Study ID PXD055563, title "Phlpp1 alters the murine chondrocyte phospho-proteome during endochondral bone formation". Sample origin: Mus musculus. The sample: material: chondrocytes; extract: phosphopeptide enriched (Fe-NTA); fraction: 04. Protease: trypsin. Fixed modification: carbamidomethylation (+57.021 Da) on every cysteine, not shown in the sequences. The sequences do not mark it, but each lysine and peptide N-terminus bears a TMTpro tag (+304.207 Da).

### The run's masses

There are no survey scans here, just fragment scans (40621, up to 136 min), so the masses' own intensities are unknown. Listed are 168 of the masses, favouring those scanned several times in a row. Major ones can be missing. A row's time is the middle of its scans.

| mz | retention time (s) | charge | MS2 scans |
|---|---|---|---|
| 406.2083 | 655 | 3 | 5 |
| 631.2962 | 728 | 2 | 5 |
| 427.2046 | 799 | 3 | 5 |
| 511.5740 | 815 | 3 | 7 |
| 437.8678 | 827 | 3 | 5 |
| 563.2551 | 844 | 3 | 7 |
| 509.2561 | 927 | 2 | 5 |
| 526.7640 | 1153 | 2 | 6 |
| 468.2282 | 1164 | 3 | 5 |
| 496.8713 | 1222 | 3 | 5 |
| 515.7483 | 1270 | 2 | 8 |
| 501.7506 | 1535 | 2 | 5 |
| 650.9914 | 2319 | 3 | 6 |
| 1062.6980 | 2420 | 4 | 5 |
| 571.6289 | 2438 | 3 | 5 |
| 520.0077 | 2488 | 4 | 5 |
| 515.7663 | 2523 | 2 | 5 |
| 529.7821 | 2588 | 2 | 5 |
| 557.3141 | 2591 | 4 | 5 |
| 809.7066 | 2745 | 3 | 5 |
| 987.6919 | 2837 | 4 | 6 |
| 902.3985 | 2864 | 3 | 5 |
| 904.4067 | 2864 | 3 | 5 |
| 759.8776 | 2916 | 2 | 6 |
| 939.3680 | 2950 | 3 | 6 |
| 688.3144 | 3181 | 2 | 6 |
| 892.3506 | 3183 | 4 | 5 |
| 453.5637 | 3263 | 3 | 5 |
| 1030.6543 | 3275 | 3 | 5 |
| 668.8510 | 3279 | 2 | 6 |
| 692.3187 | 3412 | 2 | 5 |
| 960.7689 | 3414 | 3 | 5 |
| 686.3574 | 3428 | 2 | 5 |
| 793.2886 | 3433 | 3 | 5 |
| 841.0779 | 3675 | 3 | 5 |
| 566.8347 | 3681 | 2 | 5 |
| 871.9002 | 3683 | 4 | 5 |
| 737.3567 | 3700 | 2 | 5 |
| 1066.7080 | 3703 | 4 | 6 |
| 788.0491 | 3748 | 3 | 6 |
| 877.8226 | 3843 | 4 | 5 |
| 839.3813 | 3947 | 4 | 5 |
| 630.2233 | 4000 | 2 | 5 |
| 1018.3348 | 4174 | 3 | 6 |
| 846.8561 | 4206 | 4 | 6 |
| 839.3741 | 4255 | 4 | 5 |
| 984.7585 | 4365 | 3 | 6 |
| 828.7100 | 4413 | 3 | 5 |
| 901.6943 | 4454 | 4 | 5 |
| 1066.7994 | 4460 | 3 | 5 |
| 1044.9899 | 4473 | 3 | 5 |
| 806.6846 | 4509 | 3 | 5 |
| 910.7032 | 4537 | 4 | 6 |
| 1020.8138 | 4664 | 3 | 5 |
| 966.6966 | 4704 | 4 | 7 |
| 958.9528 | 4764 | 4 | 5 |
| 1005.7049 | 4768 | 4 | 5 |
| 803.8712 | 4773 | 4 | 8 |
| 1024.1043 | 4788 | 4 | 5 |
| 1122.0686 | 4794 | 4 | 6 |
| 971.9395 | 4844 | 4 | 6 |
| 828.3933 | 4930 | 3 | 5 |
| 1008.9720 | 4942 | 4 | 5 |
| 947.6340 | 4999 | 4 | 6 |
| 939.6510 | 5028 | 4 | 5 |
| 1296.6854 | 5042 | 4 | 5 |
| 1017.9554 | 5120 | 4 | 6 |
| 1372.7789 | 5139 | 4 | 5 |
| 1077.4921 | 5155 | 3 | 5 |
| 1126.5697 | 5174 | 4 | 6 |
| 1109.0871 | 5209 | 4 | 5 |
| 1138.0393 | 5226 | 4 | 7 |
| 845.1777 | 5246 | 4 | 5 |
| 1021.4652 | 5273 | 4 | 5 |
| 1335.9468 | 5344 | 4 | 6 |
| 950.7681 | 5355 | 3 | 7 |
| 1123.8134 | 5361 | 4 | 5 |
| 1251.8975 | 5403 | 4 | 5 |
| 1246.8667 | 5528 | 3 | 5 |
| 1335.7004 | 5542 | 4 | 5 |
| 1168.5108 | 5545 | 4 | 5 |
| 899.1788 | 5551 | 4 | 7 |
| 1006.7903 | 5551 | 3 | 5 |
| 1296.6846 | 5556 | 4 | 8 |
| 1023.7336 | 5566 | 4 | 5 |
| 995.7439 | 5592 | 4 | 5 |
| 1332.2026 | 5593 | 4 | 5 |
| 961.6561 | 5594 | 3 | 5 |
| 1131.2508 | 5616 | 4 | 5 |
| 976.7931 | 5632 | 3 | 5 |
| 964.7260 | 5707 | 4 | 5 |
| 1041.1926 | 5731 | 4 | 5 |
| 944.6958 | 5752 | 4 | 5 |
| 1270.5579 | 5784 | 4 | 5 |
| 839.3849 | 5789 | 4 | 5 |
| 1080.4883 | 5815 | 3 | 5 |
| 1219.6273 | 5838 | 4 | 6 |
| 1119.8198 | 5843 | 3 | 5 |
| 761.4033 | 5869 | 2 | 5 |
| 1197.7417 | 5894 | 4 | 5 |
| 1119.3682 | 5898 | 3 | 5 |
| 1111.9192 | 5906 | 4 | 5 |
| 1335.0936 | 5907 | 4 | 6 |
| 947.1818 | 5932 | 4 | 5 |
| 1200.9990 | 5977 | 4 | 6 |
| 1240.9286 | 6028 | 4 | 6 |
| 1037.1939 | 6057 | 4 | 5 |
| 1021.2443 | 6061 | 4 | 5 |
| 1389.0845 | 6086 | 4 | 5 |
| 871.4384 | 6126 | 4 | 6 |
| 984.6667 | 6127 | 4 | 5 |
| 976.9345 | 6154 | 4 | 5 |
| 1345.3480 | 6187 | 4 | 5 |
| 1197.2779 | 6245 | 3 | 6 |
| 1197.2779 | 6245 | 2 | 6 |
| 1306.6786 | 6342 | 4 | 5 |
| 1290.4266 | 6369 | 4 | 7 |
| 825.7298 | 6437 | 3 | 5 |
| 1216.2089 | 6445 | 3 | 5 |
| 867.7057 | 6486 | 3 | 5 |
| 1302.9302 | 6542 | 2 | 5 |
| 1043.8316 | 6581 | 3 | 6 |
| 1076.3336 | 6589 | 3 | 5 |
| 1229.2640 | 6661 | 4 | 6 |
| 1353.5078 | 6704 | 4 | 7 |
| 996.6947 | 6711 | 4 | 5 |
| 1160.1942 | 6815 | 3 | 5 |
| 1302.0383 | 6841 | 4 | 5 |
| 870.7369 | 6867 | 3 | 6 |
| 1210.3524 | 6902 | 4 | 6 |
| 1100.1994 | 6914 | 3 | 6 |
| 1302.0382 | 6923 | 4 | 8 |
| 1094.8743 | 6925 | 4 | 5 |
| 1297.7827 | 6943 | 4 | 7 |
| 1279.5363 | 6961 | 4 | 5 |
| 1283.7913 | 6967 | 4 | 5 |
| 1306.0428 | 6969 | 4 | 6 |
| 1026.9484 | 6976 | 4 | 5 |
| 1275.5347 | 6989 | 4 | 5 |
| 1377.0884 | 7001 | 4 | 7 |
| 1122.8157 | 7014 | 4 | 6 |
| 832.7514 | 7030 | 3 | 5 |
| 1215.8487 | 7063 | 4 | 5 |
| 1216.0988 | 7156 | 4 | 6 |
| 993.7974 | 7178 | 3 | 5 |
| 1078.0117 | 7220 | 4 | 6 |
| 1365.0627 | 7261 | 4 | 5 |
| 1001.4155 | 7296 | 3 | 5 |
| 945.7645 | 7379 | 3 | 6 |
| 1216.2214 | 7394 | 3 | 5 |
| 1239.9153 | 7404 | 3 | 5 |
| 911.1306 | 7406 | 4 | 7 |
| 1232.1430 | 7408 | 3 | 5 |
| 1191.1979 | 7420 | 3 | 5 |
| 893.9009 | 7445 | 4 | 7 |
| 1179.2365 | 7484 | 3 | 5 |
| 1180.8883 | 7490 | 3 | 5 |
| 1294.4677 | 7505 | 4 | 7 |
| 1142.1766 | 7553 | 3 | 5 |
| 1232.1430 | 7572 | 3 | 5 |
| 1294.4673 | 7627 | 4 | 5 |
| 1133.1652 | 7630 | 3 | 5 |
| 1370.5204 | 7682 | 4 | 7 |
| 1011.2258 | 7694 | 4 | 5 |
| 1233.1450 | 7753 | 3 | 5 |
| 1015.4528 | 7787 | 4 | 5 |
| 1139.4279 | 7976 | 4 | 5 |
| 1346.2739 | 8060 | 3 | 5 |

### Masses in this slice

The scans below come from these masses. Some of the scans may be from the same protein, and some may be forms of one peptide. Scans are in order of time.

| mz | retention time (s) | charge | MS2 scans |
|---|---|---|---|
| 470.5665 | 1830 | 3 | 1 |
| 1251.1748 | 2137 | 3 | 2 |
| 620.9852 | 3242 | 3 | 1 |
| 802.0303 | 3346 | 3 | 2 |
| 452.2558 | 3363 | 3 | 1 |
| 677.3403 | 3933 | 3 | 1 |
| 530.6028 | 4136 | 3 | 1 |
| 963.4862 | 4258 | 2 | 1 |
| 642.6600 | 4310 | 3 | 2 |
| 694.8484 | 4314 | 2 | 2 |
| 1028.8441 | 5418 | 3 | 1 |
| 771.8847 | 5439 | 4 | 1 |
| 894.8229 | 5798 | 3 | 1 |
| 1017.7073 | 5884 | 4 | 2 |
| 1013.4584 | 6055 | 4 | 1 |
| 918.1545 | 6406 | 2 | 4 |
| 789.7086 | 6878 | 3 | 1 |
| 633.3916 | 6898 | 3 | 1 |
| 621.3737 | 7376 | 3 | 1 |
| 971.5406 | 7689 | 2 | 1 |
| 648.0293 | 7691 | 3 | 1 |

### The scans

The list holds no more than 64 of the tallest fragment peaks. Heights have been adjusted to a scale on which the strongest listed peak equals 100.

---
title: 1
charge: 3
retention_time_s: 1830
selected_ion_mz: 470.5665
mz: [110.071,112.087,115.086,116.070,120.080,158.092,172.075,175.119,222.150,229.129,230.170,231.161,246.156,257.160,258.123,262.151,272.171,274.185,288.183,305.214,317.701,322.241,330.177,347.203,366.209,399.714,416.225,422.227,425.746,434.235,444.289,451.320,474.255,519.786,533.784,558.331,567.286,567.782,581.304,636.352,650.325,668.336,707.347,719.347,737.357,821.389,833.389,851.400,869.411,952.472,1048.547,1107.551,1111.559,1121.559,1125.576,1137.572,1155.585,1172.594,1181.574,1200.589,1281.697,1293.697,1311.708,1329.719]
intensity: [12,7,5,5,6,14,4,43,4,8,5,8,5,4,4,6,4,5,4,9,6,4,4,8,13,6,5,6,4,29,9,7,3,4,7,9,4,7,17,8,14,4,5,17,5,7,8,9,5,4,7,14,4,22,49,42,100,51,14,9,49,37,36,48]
What it could be:
  RNSS(+79.97)FSTAR: 0.55
  RNS(+79.97)SFSTAR: 0.45
Assigned peaks under the best match: imm(R-NH3) = 112.087 | imm(F) = 120.080 | y_1-NH3 = 158.092 | y_1 = 175.119 | y_2-NH3 = 229.129 | b_1 2+ = 231.161 | y_2 = 246.156 | b_2 2+ = 288.183 | intact tag = 305.214 | y_3-NH3 = 330.177 | y_3 = 347.203 | b_4-H3PO4 2+ = 366.209 | y_4-H2O = 416.225 | y_4 = 434.235 | b_7-H3PO4 2+ = 533.784 | b_2-NH3 = 558.331 | y_5 = 581.304 | y_6-H3PO4 = 650.325 | y_7-H3PO4 = 737.357 | y_8-H3PO4 = 851.400

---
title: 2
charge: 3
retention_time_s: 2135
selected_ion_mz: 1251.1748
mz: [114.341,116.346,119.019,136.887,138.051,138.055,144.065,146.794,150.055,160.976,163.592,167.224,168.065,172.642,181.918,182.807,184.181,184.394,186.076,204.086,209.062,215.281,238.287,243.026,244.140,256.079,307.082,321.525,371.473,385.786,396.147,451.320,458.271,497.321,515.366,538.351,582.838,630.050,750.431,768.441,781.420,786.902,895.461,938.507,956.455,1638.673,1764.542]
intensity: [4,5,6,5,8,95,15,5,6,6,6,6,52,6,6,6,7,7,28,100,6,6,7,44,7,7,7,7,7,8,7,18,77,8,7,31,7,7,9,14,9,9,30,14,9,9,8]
What it could be: none found

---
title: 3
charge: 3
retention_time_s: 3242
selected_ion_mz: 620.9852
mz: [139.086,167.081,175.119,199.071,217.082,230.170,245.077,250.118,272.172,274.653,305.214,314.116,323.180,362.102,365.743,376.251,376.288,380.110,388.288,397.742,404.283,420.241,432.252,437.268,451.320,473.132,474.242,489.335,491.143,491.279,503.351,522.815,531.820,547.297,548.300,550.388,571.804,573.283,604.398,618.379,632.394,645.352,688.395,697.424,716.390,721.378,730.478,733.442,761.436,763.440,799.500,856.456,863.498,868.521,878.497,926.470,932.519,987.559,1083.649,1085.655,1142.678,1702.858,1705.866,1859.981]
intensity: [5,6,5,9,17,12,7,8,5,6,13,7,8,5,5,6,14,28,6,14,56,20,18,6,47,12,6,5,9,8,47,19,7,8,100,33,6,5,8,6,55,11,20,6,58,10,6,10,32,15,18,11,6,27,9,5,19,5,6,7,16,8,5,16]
What it could be:
  DQPAPSS(+79.97)PM(+15.99)VK: 0.95
Assigned peaks: intact tag = 305.214 | y_4-CH4SO 2+ = 365.743 | y_4 2+ = 397.742 | b_1 = 420.241 | y_5-H3PO4 2+ = 432.252 | y_1 = 451.320 | b_2 = 548.300 | y_2 = 550.388 | y_7 2+ = 573.283 | b_3 = 645.352 | a_4 = 688.395 | y_3 = 697.424 | b_4 = 716.390 | y_4-CH4SO = 730.478 | y_5-H3PO4 = 863.498

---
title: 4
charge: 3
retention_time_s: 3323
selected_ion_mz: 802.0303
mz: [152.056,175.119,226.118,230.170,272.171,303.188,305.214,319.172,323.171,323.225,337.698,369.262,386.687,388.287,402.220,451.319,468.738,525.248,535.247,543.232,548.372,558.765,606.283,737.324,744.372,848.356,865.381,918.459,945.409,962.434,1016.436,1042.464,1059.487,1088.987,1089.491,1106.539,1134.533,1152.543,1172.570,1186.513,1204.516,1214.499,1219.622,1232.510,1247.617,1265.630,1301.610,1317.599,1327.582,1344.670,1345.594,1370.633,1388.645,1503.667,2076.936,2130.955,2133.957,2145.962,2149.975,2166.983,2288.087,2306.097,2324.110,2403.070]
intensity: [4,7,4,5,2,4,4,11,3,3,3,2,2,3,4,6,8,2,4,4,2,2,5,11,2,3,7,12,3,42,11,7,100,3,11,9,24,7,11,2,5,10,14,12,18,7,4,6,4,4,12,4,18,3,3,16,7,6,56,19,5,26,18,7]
What it could be:
  GSRS(+79.97)EDSELPPQMASEGSR: 0.95
  GS(+79.97)RSEDSELPPQMASEGSR: 0.05
Assigned peaks under the best match: y_1 = 175.119 | PQ internal = 226.118 | b_3 2+ = 303.188 | intact tag = 305.214 | y_3 = 319.172 | PPQ internal = 323.171 | b_4-H3PO4 2+ = 337.698 | b_4 2+ = 386.687 | b_5-H3PO4 2+ = 402.220 | PPQMA internal = 525.248 | y_5 = 535.247 | b_7-H2O 2+ = 543.232 | y_6 = 606.283 | y_7 = 737.324 | y_8-NH3 = 848.356 | y_8 = 865.381 | b_6-H3PO4 = 918.459 | y_9-NH3 = 945.409 | y_9 = 962.434 | b_6 = 1016.436 | y_10-NH3 = 1042.464 | y_10 = 1059.487 | b_8-H3PO4 = 1134.533 | y_11 = 1172.570 | a_8 = 1204.516 | b_8-H2O = 1214.499 | b_8 = 1232.510 | b_9-H3PO4 = 1247.617 | y_12 = 1301.610 | a_9 = 1317.599 | b_9-H2O = 1327.582 | b_10-H3PO4 = 1344.670 | b_9 = 1345.594 | y_13-H2O = 1370.633 | y_13 = 1388.645 | y_14 = 1503.667

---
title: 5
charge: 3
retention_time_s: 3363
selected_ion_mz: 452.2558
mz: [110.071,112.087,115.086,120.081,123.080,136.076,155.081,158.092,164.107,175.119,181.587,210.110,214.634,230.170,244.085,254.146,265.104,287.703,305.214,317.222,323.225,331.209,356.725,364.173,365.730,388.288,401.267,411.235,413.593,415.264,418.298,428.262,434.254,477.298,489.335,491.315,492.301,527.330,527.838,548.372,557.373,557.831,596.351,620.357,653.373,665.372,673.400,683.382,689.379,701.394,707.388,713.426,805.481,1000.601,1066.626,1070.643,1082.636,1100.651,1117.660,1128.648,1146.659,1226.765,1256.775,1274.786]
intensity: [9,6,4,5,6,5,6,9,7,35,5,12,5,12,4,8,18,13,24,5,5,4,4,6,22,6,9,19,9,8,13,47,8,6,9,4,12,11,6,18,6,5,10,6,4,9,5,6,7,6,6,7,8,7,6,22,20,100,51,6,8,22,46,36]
What it could be:
  LRSS(+79.97)VPGVR: 0.80
  LRS(+79.97)SVPGVR: 0.15
Assigned peaks under the best match: imm(R-NH3) = 112.087 | y_1-NH3 = 158.092 | y_1 = 175.119 | y_4 2+ = 214.634 | b_2 2+ = 287.703 | intact tag = 305.214 | y_3 = 331.209 | b_4-H3PO4 2+ = 365.730 | y_4-NH3 = 411.235 | b_5-H3PO4 2+ = 415.264 | b_1 = 418.298 | y_4 = 428.262 | b_7-H3PO4 2+ = 492.301 | y_5 = 527.330 | b_2-NH3 = 557.373 | y_6-H3PO4 = 596.351 | y_7-H3PO4 = 683.382

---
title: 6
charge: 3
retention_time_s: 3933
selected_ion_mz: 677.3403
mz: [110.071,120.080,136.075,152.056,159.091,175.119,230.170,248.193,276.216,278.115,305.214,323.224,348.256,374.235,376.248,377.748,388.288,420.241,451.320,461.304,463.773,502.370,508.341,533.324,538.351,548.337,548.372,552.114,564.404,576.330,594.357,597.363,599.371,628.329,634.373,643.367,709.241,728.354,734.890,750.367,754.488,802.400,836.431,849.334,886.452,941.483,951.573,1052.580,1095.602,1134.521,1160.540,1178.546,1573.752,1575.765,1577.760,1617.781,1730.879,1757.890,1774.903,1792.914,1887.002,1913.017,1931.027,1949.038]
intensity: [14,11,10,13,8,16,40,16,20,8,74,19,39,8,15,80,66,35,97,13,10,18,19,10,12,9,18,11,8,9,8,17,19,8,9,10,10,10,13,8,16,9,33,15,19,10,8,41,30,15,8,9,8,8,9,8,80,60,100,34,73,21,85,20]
What it could be:
  DITSDTS(+79.97)GDFRK: 0.35
  DITSDT(+79.97)SGDFRK: 0.35
Assigned peaks under the best match: imm(F) = 120.080 | intact tag = 305.214 | y_3 2+ = 377.748 | b_1 = 420.241 | y_1 = 451.320 | y_5 2+ = 463.773 | b_2 = 533.324 | b_3 = 634.373 | y_3 = 754.488 | b_5 = 836.431 | b_9-H3PO4 = 1178.546

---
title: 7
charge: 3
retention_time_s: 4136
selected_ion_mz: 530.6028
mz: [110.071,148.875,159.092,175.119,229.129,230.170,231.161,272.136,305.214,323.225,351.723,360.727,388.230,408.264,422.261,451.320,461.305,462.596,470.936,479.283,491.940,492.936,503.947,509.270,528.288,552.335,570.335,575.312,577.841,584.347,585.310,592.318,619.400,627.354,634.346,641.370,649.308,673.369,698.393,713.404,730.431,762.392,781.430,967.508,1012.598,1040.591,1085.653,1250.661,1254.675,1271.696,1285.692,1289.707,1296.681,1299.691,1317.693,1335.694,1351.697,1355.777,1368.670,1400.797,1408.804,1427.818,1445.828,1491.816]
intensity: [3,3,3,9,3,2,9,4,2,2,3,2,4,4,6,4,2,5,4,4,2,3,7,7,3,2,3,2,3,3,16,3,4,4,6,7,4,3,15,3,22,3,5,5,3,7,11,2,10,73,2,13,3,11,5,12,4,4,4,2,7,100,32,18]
What it could be:
  RWT(+79.97)LGGM(+15.99)VNR: 0.90
Assigned peaks: imm(W) = 159.092 | y_1 = 175.119 | b_1 2+ = 231.161 | y_2-NH3 = 272.136 | intact tag = 305.214 | y_3 = 388.230 | b_4-H3PO4 2+ = 422.261 | b_6-H3PO4 2+ = 479.283 | p-CH4SO 3+ = 509.270 | y_5-CH4SO = 528.288 | y_6-CH4SO = 585.310 | a_2 = 619.400 | y_6 = 649.308 | y_7-CH4SO = 698.393 | b_3-H3PO4 = 730.431 | y_7 = 762.392 | b_9-H3PO4 = 1317.693

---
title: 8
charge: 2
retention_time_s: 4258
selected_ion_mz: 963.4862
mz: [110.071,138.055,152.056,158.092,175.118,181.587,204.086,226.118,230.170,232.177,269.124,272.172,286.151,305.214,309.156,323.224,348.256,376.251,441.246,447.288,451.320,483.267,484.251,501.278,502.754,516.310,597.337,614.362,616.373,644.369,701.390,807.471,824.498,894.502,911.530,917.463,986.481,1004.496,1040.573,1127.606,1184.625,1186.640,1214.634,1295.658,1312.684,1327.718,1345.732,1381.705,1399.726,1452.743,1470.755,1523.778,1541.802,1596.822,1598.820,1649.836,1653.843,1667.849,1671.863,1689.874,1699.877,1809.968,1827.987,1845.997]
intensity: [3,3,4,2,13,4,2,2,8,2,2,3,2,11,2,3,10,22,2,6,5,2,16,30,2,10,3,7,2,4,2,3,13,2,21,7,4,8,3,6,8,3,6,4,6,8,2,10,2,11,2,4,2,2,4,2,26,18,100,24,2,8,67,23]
What it could be:
  AAS(+79.97)QGSESPLLPTQR: 0.99
Assigned peaks: y_1-NH3 = 158.092 | y_1 = 175.118 | y_2-NH3 = 286.151 | intact tag = 305.214 | a_1 = 348.256 | b_1 = 376.251 | b_2 = 447.288 | y_4-H2O = 483.267 | y_4-NH3 = 484.251 | y_4 = 501.278 | b_3-H3PO4 = 516.310 | y_5-NH3 = 597.337 | y_5 = 614.362 | b_4-H3PO4 = 644.369 | b_5-H3PO4 = 701.390 | y_7-NH3 = 807.471 | y_7 = 824.498 | y_8-NH3 = 894.502 | y_8 = 911.530 | b_7-H3PO4 = 917.463 | b_8-H3PO4 = 1004.496 | y_9 = 1040.573 | y_10 = 1127.606 | y_11 = 1184.625 | b_10-H3PO4 = 1214.634 | y_12-NH3 = 1295.658 | y_12 = 1312.684 | b_11-H3PO4 = 1327.718 | y_13-H3PO4 = 1381.705 | y_14-H3PO4 = 1452.743

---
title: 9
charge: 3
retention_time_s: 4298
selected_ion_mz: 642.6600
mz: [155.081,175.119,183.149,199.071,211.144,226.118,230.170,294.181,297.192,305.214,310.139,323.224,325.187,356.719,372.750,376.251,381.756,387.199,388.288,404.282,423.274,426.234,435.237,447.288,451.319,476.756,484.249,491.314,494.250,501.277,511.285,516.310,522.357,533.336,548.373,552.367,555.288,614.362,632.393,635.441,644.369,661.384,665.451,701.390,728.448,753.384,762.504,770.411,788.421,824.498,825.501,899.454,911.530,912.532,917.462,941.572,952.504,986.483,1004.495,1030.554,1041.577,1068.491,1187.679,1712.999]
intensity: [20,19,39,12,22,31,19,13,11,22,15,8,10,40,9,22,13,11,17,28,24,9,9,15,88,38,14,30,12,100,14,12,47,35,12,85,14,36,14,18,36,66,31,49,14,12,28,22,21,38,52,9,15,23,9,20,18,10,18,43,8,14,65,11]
Same neutral mass as scan 8, in a different charge state. Recurring here: scan 8's b_1, b_2, y_1, y_4, y_5, y_7 and y_8.
What it could be:
  AAS(+79.97)QGSESPLLPTQR: 0.98
Assigned peaks: y_1 = 175.119 | intact tag = 305.214 | b_1 = 376.251 | y_3-NH3 = 387.199 | b_2 = 447.288 | y_4-NH3 = 484.249 | y_4 = 501.277 | b_3-H3PO4 = 516.310 | y_5 = 614.362 | b_4-H3PO4 = 644.369 | b_5-H3PO4 = 701.390 | b_6-H3PO4 = 788.421 | y_7 = 824.498 | y_8 = 911.530 | b_7-H3PO4 = 917.462 | b_8-H3PO4 = 1004.495

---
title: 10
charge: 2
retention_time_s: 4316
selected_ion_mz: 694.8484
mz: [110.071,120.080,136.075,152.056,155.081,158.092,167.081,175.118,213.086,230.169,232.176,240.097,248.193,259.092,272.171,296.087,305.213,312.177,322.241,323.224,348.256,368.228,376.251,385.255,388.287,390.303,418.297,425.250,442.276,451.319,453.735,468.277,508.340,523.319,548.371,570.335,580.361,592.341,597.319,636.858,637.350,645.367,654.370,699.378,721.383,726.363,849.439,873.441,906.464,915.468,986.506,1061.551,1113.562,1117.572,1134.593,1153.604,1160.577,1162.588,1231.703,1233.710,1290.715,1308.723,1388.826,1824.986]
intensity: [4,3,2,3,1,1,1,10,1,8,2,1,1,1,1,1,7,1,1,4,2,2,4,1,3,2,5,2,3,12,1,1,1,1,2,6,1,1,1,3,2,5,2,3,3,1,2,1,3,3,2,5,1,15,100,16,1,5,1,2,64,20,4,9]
What it could be:
  AFS(+79.97)EQGPLR: 0.90
Assigned peaks: imm(F) = 120.080 | y_1-NH3 = 158.092 | y_1 = 175.118 | intact tag = 305.213 | a_1 = 348.256 | y_3-NH3 = 368.228 | b_1 = 376.251 | y_3 = 385.255 | y_4-NH3 = 425.250 | y_4 = 442.276 | b_2 = 523.319 | y_5 = 570.335 | b_3-H3PO4 = 592.341 | y_6 = 699.378 | b_4-H3PO4 = 721.383 | b_5-H3PO4 = 849.439 | b_6-H3PO4 = 906.464 | y_8-H3PO4 = 915.468

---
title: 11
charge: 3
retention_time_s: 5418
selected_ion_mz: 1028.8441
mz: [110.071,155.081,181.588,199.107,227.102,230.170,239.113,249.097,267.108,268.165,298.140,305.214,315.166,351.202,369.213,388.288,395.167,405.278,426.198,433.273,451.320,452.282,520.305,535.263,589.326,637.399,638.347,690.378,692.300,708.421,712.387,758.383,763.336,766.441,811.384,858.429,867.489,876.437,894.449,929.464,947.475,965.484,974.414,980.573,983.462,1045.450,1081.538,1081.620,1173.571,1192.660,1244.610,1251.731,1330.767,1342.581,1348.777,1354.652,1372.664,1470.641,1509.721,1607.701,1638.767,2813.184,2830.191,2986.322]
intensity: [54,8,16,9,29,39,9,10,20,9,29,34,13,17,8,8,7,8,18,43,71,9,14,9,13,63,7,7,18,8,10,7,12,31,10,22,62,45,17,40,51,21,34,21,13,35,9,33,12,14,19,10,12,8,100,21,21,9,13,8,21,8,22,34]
What it could be:
  QSS(+79.97)TADAPEAQHEPGITITEWK: 0.80
  QSST(+79.97)ADAPEAQHEPGITITEWK: 0.20
Assigned peaks under the best match: imm(H) = 110.071 | PG internal = 155.081 | PE-CO internal = 199.107 | PE internal = 227.102 | HE-CO internal = 239.113 | HE-H2O internal = 249.097 | HE internal = 267.108 | PGI internal = 268.165 | APE internal = 298.140 | intact tag = 305.214 | PGIT internal = 369.213 | QHE internal = 395.167 | a_1 = 405.278 | PEAQ internal = 426.198 | b_1 = 433.273 | y_1 = 451.320 | b_2 = 520.305 | b_3-H3PO4 = 589.326 | y_2 = 637.399 | b_4-H3PO4 = 690.378 | PEAQHE internal = 692.300 | y_3 = 766.441 | y_4 = 867.489 | b_6-H3PO4 = 876.437 | b_7-H3PO4 = 947.475 | b_6 = 974.414 | y_5 = 980.573 | b_7 = 1045.450 | y_6 = 1081.620 | b_9-H3PO4 = 1173.571 | b_10-H3PO4 = 1244.610 | y_8 = 1251.731 | y_9-H2O = 1330.767 | b_10 = 1342.581 | y_9 = 1348.777 | b_11-H3PO4 = 1372.664 | b_11 = 1470.641 | b_12-H3PO4 = 1509.721 | b_12 = 1607.701 | b_13-H3PO4 = 1638.767

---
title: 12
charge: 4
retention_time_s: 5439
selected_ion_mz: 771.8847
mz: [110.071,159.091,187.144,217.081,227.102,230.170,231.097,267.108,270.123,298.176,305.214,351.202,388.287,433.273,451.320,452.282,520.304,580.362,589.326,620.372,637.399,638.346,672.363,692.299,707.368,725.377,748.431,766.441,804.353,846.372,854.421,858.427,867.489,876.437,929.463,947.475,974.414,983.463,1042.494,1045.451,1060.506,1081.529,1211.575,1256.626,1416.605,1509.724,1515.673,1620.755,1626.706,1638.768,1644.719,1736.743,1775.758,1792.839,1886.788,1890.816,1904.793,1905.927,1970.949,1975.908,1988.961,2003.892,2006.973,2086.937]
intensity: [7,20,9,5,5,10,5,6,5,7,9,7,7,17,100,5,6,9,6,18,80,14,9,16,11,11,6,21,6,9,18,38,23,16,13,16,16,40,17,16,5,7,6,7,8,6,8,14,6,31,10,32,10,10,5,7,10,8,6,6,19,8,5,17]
What it could be:
  QSS(+79.97)TADAPEAQHEPGITITEWK: 0.80
  QSST(+79.97)ADAPEAQHEPGITITEWK: 0.15
Assigned peaks under the best match: imm(H) = 110.071 | imm(W) = 159.091 | PE internal = 227.102 | TE internal = 231.097 | HE internal = 267.108 | intact tag = 305.214 | b_1 = 433.273 | y_1 = 451.320 | b_2 = 520.304 | b_3-H3PO4 = 589.326 | y_2-NH3 = 620.372 | y_2 = 637.399 | PEAQHE internal = 692.299 | y_3-H2O = 748.431 | y_3 = 766.441 | b_12 2+ = 804.353 | y_4 = 867.489 | b_6-H3PO4 = 876.437 | b_7-H3PO4 = 947.475 | b_6 = 974.414 | b_7 = 1045.451 | b_12-H3PO4 = 1509.724 | b_13-H3PO4 = 1638.768 | b_13 = 1736.743 | b_15-H3PO4 = 1792.839 | b_15 = 1890.816 | b_16-H3PO4 = 1905.927 | a_16 = 1975.908 | b_16 = 2003.892 | b_17-H3PO4 = 2006.973 | b_17-H2O = 2086.937

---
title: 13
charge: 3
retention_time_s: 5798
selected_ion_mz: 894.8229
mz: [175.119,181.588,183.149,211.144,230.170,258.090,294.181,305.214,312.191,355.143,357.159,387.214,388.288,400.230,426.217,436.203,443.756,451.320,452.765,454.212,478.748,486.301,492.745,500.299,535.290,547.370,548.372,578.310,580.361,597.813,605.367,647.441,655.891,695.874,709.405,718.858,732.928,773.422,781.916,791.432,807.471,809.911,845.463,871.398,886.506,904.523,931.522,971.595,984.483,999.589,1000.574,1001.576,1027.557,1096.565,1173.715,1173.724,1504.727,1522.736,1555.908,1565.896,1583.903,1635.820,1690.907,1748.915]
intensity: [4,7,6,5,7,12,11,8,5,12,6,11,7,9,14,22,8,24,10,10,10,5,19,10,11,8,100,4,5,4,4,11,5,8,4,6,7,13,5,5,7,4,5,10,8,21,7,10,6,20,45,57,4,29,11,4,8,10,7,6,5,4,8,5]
What it could be:
  RGS(+79.97)ADIIPLTATTPPCVPK: 0.99
Assigned peaks: IP-CO internal = 183.149 | IP internal = 211.144 | PC internal = 258.090 | b_3-H3PO4 2+ = 294.181 | intact tag = 305.214 | PLT internal = 312.191 | PPC internal = 355.143 | PCV internal = 357.159 | b_5-H3PO4 2+ = 387.214 | b_5 2+ = 436.203 | b_6-H3PO4 2+ = 443.756 | y_1 = 451.320 | y_5 2+ = 452.765 | PPCV internal = 454.212 | b_6 2+ = 492.745 | b_7-H3PO4 2+ = 500.299 | y_2 = 548.372 | b_8 2+ = 597.813 | b_9-H3PO4 2+ = 605.367 | y_3 = 647.441 | b_10-H3PO4 2+ = 655.891 | b_10-H2O 2+ = 695.874 | b_5-H3PO4 = 773.422 | b_12-H2O 2+ = 781.916 | y_4 = 807.471 | b_5 = 871.398 | b_6-H3PO4 = 886.506 | y_5 = 904.523 | b_6 = 984.483 | b_7-H3PO4 = 999.589 | y_6 = 1001.576 | b_13-H3PO4 = 1583.903

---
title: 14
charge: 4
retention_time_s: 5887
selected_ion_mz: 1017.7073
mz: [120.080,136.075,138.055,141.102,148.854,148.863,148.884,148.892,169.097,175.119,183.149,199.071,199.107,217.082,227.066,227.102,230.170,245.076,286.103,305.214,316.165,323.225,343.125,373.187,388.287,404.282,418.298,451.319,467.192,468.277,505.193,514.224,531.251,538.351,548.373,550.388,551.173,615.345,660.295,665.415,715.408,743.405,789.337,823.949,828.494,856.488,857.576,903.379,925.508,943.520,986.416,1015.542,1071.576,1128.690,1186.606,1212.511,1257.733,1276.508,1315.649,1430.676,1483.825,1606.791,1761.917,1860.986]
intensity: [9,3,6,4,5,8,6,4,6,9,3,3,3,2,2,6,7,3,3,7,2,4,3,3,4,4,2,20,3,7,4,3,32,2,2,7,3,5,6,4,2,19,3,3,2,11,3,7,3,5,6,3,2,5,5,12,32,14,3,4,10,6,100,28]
What it could be:
  VKYEEPEYDVPAFGFDS(+79.97)EPEM(+15.99)NEEPSGDR isolated at M+1: 0.85
Assigned peaks: imm(F) = 120.080 | imm(Y) = 136.075 | PA-CO internal = 141.102 | PA internal = 169.097 | y_1 = 175.119 | EP-CO internal = 199.107 | EP internal = 227.102 | intact tag = 305.214 | PAF internal = 316.165 | PAFG internal = 373.187 | b_1 = 404.282 | FGFD internal = 467.192 | PEYD internal = 505.193 | y_5-NH3 = 514.224 | y_5 = 531.251 | y_6 = 660.295 | y_7 = 789.337 | b_8 2+ = 823.949 | y_8 = 903.379 | y_9-CH4SO = 986.416 | b_4 = 1128.690 | y_11-CH4SO = 1212.511 | b_5 = 1257.733 | y_11 = 1276.508 | b_7 = 1483.825 | b_9 = 1761.917 | b_10 = 1860.986

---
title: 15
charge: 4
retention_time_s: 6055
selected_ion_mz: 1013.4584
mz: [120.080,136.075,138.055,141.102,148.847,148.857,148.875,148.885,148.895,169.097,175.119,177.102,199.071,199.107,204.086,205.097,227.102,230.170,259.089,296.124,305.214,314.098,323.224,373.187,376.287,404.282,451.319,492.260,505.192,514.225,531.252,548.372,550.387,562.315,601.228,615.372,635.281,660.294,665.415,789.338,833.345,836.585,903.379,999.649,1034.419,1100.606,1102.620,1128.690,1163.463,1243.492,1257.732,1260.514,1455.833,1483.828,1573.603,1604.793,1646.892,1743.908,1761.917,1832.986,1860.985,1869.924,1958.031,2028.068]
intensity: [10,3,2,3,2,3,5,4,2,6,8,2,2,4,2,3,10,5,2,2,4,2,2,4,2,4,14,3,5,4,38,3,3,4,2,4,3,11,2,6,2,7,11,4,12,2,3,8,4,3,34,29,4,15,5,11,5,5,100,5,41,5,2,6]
What it could be:
  VKYEEPEYDVPAFGFDS(+79.97)EPEMNEEPSGDR: 0.99
Assigned peaks: imm(F) = 120.080 | imm(Y) = 136.075 | PA-CO internal = 141.102 | PA internal = 169.097 | y_1 = 175.119 | FG-CO internal = 177.102 | EP-CO internal = 199.107 | FG internal = 205.097 | EP internal = 227.102 | intact tag = 305.214 | PAFG internal = 373.187 | a_1 = 376.287 | b_1 = 404.282 | PEYD internal = 505.192 | y_5-NH3 = 514.225 | y_5 = 531.252 | PEMNE internal = 601.228 | PAFGFD internal = 635.281 | y_6 = 660.294 | y_7 = 789.338 | b_2 = 836.585 | y_8 = 903.379 | b_3 = 999.649 | y_9 = 1034.419 | b_4 = 1128.690 | y_10 = 1163.463 | y_11-NH3 = 1243.492 | b_5 = 1257.732 | y_11 = 1260.514 | a_7 = 1455.833 | b_7 = 1483.828 | y_14-H3PO4 = 1573.603 | b_8 = 1646.892 | b_9-H2O = 1743.908 | b_9 = 1761.917 | a_10 = 1832.986 | b_10 = 1860.985 | b_11 = 1958.031

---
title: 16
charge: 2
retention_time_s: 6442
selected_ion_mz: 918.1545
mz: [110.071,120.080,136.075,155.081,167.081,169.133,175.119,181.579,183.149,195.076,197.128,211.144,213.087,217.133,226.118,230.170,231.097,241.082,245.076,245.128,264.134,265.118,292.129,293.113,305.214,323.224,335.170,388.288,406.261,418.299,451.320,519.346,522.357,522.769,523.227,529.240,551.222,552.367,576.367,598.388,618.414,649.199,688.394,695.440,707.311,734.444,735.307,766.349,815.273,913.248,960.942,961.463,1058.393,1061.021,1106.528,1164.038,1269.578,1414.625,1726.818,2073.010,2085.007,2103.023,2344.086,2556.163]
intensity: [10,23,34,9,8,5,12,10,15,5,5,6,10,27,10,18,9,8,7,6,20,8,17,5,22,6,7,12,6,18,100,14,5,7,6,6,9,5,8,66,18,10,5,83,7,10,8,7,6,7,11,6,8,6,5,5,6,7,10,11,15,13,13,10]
What it could be: unidentified

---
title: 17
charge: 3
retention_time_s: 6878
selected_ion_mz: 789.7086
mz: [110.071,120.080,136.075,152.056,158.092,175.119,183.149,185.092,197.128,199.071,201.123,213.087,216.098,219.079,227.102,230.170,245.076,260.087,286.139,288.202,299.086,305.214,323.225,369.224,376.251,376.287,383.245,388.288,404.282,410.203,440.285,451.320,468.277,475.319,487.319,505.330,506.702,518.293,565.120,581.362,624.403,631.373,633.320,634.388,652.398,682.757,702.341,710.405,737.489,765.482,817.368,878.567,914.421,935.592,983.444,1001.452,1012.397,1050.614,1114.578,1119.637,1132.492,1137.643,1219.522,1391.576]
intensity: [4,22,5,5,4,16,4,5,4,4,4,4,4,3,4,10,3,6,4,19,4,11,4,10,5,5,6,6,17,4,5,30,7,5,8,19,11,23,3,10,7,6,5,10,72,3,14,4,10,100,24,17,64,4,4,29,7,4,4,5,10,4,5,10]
What it could be:
  VTFLIGDSMSPDS(+79.97)DTELR: 0.99
Assigned peaks: imm(F) = 120.080 | y_1-NH3 = 158.092 | y_1 = 175.119 | SP internal = 185.092 | PD internal = 213.087 | SM internal = 219.079 | GDS internal = 260.087 | IGD internal = 286.139 | y_2 = 288.202 | intact tag = 305.214 | a_1 = 376.287 | b_1 = 404.282 | b_2-H2O = 487.319 | b_2 = 505.330 | y_8 2+ = 506.702 | y_4 = 518.293 | a_3 = 624.403 | y_5 = 633.320 | b_3-H2O = 634.388 | b_3 = 652.398 | y_6-H3PO4 = 702.341 | a_4 = 737.489 | b_4 = 765.482 | y_7-H3PO4 = 817.368 | b_5 = 878.567 | y_8-H3PO4 = 914.421 | b_6 = 935.592 | y_9-H3PO4 = 1001.452 | y_8 = 1012.397 | b_7 = 1050.614 | b_8-H2O = 1119.637 | y_10-H3PO4 = 1132.492 | b_8 = 1137.643 | y_11-H3PO4 = 1219.522 | y_13-H3PO4 = 1391.576

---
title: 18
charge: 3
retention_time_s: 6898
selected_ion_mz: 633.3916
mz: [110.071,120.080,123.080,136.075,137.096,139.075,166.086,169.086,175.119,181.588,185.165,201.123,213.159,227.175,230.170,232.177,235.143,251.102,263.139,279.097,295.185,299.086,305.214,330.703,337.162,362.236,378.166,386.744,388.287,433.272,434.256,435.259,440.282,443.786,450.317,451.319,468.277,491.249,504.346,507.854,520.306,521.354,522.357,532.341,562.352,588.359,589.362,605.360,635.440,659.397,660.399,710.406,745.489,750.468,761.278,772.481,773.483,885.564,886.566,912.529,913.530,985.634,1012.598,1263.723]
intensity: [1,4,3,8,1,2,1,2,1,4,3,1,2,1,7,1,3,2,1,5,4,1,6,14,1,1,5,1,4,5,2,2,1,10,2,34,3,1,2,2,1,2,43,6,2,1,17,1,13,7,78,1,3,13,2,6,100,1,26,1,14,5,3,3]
What it could be:
  GAVGALLVYDIAK: 0.99
Assigned peaks: imm(Y) = 136.075 | LV-CO internal = 185.165 | LV internal = 213.159 | LL internal = 227.175 | VY-CO internal = 235.143 | YD-CO internal = 251.102 | VY internal = 263.139 | YD internal = 279.097 | intact tag = 305.214 | b_1 = 362.236 | VYD internal = 378.166 | b_2 = 433.272 | y_1 = 451.319 | LVYD internal = 491.249 | a_3 = 504.346 | y_2 = 522.357 | b_3 = 532.341 | b_4 = 589.362 | y_3 = 635.440 | b_5 = 660.399 | a_6 = 745.489 | y_4 = 750.468 | b_6 = 773.483 | b_7 = 886.566 | y_5 = 913.530 | b_8 = 985.634 | y_6 = 1012.598 | b_10 = 1263.723

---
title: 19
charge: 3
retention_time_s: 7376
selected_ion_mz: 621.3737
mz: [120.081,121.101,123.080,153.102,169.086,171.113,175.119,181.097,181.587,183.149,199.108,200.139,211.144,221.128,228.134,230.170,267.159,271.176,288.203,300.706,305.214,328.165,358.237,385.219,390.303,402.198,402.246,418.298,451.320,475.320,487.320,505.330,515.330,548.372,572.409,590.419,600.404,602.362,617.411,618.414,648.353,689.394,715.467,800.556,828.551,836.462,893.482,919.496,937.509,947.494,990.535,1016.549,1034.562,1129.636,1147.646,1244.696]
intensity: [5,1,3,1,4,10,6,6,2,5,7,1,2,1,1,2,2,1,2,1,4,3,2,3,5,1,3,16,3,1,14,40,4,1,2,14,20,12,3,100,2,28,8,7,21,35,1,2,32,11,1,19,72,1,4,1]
What it could be:
  ISLPLPTFSSLNLR: 0.99
Assigned peaks: imm(F) = 120.081 | PT-CO internal = 171.113 | y_1 = 175.119 | PT-H2O internal = 181.097 | LP-CO internal = 183.149 | PT internal = 199.108 | LN-CO internal = 200.139 | LP internal = 211.144 | LN internal = 228.134 | y_2-NH3 = 271.176 | y_2 = 288.203 | intact tag = 305.214 | y_3-NH3 = 385.219 | a_1 = 390.303 | SSLN internal = 402.198 | y_3 = 402.246 | b_1 = 418.298 | b_2-H2O = 487.320 | b_2 = 505.330 | y_4 = 515.330 | a_3 = 590.419 | b_3-H2O = 600.404 | y_5 = 602.362 | b_3 = 618.414 | y_6 = 689.394 | b_4 = 715.467 | a_5 = 800.556 | b_5 = 828.551 | y_7 = 836.462 | y_8-H2O = 919.496 | y_8 = 937.509 | y_9-H2O = 1016.549 | y_9 = 1034.562 | y_10-H2O = 1129.636 | y_10 = 1147.646 | y_11 = 1244.696

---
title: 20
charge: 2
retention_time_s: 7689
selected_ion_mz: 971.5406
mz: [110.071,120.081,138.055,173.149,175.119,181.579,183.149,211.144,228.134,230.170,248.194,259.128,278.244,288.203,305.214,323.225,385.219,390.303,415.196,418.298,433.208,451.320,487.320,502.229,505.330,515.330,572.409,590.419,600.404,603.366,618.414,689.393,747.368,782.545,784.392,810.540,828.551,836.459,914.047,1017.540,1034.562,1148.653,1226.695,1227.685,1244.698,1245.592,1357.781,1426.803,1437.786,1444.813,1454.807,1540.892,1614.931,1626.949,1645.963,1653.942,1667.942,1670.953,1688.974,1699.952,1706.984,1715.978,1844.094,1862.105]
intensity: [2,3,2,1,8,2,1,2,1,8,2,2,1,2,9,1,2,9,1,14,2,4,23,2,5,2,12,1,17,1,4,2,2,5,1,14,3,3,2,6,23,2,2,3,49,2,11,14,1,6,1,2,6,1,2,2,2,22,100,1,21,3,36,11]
Compared with scan 19, the neutral mass is about 79.97 Da heavier. The peaks in common include that scan's b_1, y_1, y_2, y_4, y_6, y_7, y_9 and y_11.
What it could be:
  IS(+79.97)LPLPTFSSLNLR: 0.99
Assigned peaks: imm(F) = 120.081 | y_1 = 175.119 | LP-CO internal = 183.149 | LP internal = 211.144 | LN internal = 228.134 | y_2 = 288.203 | intact tag = 305.214 | y_3-NH3 = 385.219 | a_1 = 390.303 | b_1 = 418.298 | PTFS internal = 433.208 | b_2-H3PO4 = 487.320 | y_4 = 515.330 | b_3-H3PO4 = 600.404 | y_6 = 689.393 | b_5-H3PO4 = 810.540 | y_7 = 836.459 | y_9-NH3 = 1017.540 | y_9 = 1034.562 | y_11-H2O = 1226.695 | y_11 = 1244.698 | y_12 = 1357.781 | y_13-H3PO4 = 1426.803

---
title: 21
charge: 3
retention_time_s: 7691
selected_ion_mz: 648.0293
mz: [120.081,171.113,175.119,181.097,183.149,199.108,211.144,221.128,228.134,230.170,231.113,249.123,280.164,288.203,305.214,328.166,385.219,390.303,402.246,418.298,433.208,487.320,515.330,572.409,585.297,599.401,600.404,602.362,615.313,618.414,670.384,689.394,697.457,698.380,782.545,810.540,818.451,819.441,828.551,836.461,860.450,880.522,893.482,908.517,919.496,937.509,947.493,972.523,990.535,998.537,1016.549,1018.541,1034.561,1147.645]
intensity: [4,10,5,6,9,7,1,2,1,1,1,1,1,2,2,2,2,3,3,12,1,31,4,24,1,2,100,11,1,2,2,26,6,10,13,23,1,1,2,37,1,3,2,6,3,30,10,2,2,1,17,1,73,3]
Same neutral mass as scan 20, at another charge and at about the same time. The peaks in common include scan 20's b_1, y_1, y_2, y_4, y_6, y_7 and y_9.
What it could be:
  IS(+79.97)LPLPTFSSLNLR: 0.99
Assigned peaks: imm(F) = 120.081 | PT-CO internal = 171.113 | y_1 = 175.119 | PT-H2O internal = 181.097 | LP-CO internal = 183.149 | PT internal = 199.108 | LP internal = 211.144 | TF-CO internal = 221.128 | LN internal = 228.134 | TF-H2O internal = 231.113 | TF internal = 249.123 | y_2 = 288.203 | intact tag = 305.214 | y_3-NH3 = 385.219 | a_1 = 390.303 | y_3 = 402.246 | b_1 = 418.298 | PTFS internal = 433.208 | b_2-H3PO4 = 487.320 | y_4 = 515.330 | b_2 = 585.297 | b_3-H3PO4 = 600.404 | y_5 = 602.362 | a_3 = 670.384 | y_6 = 689.394 | b_4-H3PO4 = 697.457 | b_3 = 698.380 | b_5-H3PO4 = 810.540 | y_7-H2O = 818.451 | y_7-NH3 = 819.441 | y_7 = 836.461 | a_5 = 880.522 | b_5 = 908.517 | y_8-H2O = 919.496 | y_8 = 937.509 | y_9-H2O = 1016.549 | y_9 = 1034.561 | y_10 = 1147.645

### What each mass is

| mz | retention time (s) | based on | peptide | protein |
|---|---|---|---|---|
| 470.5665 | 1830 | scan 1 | RNSS(+79.97)FSTAR (site uncertain) | Sh3pxd2a |
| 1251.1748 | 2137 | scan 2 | not assigned | - |
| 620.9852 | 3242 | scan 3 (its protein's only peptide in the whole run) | DQPAPSS(+79.97)PM(+15.99)VK | Chtf18 (rests on one peptide) |
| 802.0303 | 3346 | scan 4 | GSRS(+79.97)EDSELPPQMASEGSR (site uncertain) | Sh3pxd2a |
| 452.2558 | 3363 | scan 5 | LRSS(+79.97)VPGVR (site uncertain) | Vim |
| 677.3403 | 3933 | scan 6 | DITSDTS(+79.97)GDFRK (only a guess) | Anxa1, if the peptide is right |
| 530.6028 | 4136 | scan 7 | RWT(+79.97)LGGM(+15.99)VNR | Sh3pxd2a |
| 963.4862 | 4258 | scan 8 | AAS(+79.97)QGSESPLLPTQR | Sh3pxd2a |
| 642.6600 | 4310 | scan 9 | AAS(+79.97)QGSESPLLPTQR | Sh3pxd2a |
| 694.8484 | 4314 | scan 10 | AFS(+79.97)EQGPLR | Fnip1 |
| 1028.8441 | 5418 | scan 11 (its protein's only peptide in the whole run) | QSS(+79.97)TADAPEAQHEPGITITEWK (site uncertain) | Phkb (rests on one peptide) |
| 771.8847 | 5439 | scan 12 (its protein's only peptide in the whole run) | QSS(+79.97)TADAPEAQHEPGITITEWK (site uncertain) | Phkb (rests on one peptide) |
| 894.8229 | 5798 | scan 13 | RGS(+79.97)ADIIPLTATTPPCVPK | Sh3pxd2a |
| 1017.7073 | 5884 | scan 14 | VKYEEPEYDVPAFGFDS(+79.97)EPEM(+15.99)NEEPSGDR isolated at M+1 | Sh3pxd2a |
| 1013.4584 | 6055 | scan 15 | VKYEEPEYDVPAFGFDS(+79.97)EPEMNEEPSGDR | Sh3pxd2a |
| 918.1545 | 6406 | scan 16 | not assigned | - |
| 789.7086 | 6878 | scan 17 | VTFLIGDSMSPDS(+79.97)DTELR | Fnip1 |
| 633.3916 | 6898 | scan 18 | GAVGALLVYDIAK | Rab11b (or a close relative) |
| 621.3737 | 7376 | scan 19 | ISLPLPTFSSLNLR | Vim |
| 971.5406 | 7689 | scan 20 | IS(+79.97)LPLPTFSSLNLR | Vim |
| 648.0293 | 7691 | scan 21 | IS(+79.97)LPLPTFSSLNLR | Vim |

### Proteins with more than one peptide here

- Scans 1, 4, 7, 8, 9, 13, 14 and 15: 6 peptides of SH3 and PX domain-containing protein 2A (Sh3pxd2a, O89032). These scans cover residues 254-263, 550-578, 791-828, 1005-1013 and 1027-1041 of its 1124 residues.
- Scans 5, 19, 20 and 21: 2 peptides of Vimentin (Vim, P20152). These scans cover residues 70-78 and 411-424 of its 466 residues.
- Scans 10 and 17: 2 peptides of Folliculin-interacting protein 1 (Fnip1, Q68FD7). These scans cover residues 218-226 and 751-768 of its 1165 residues.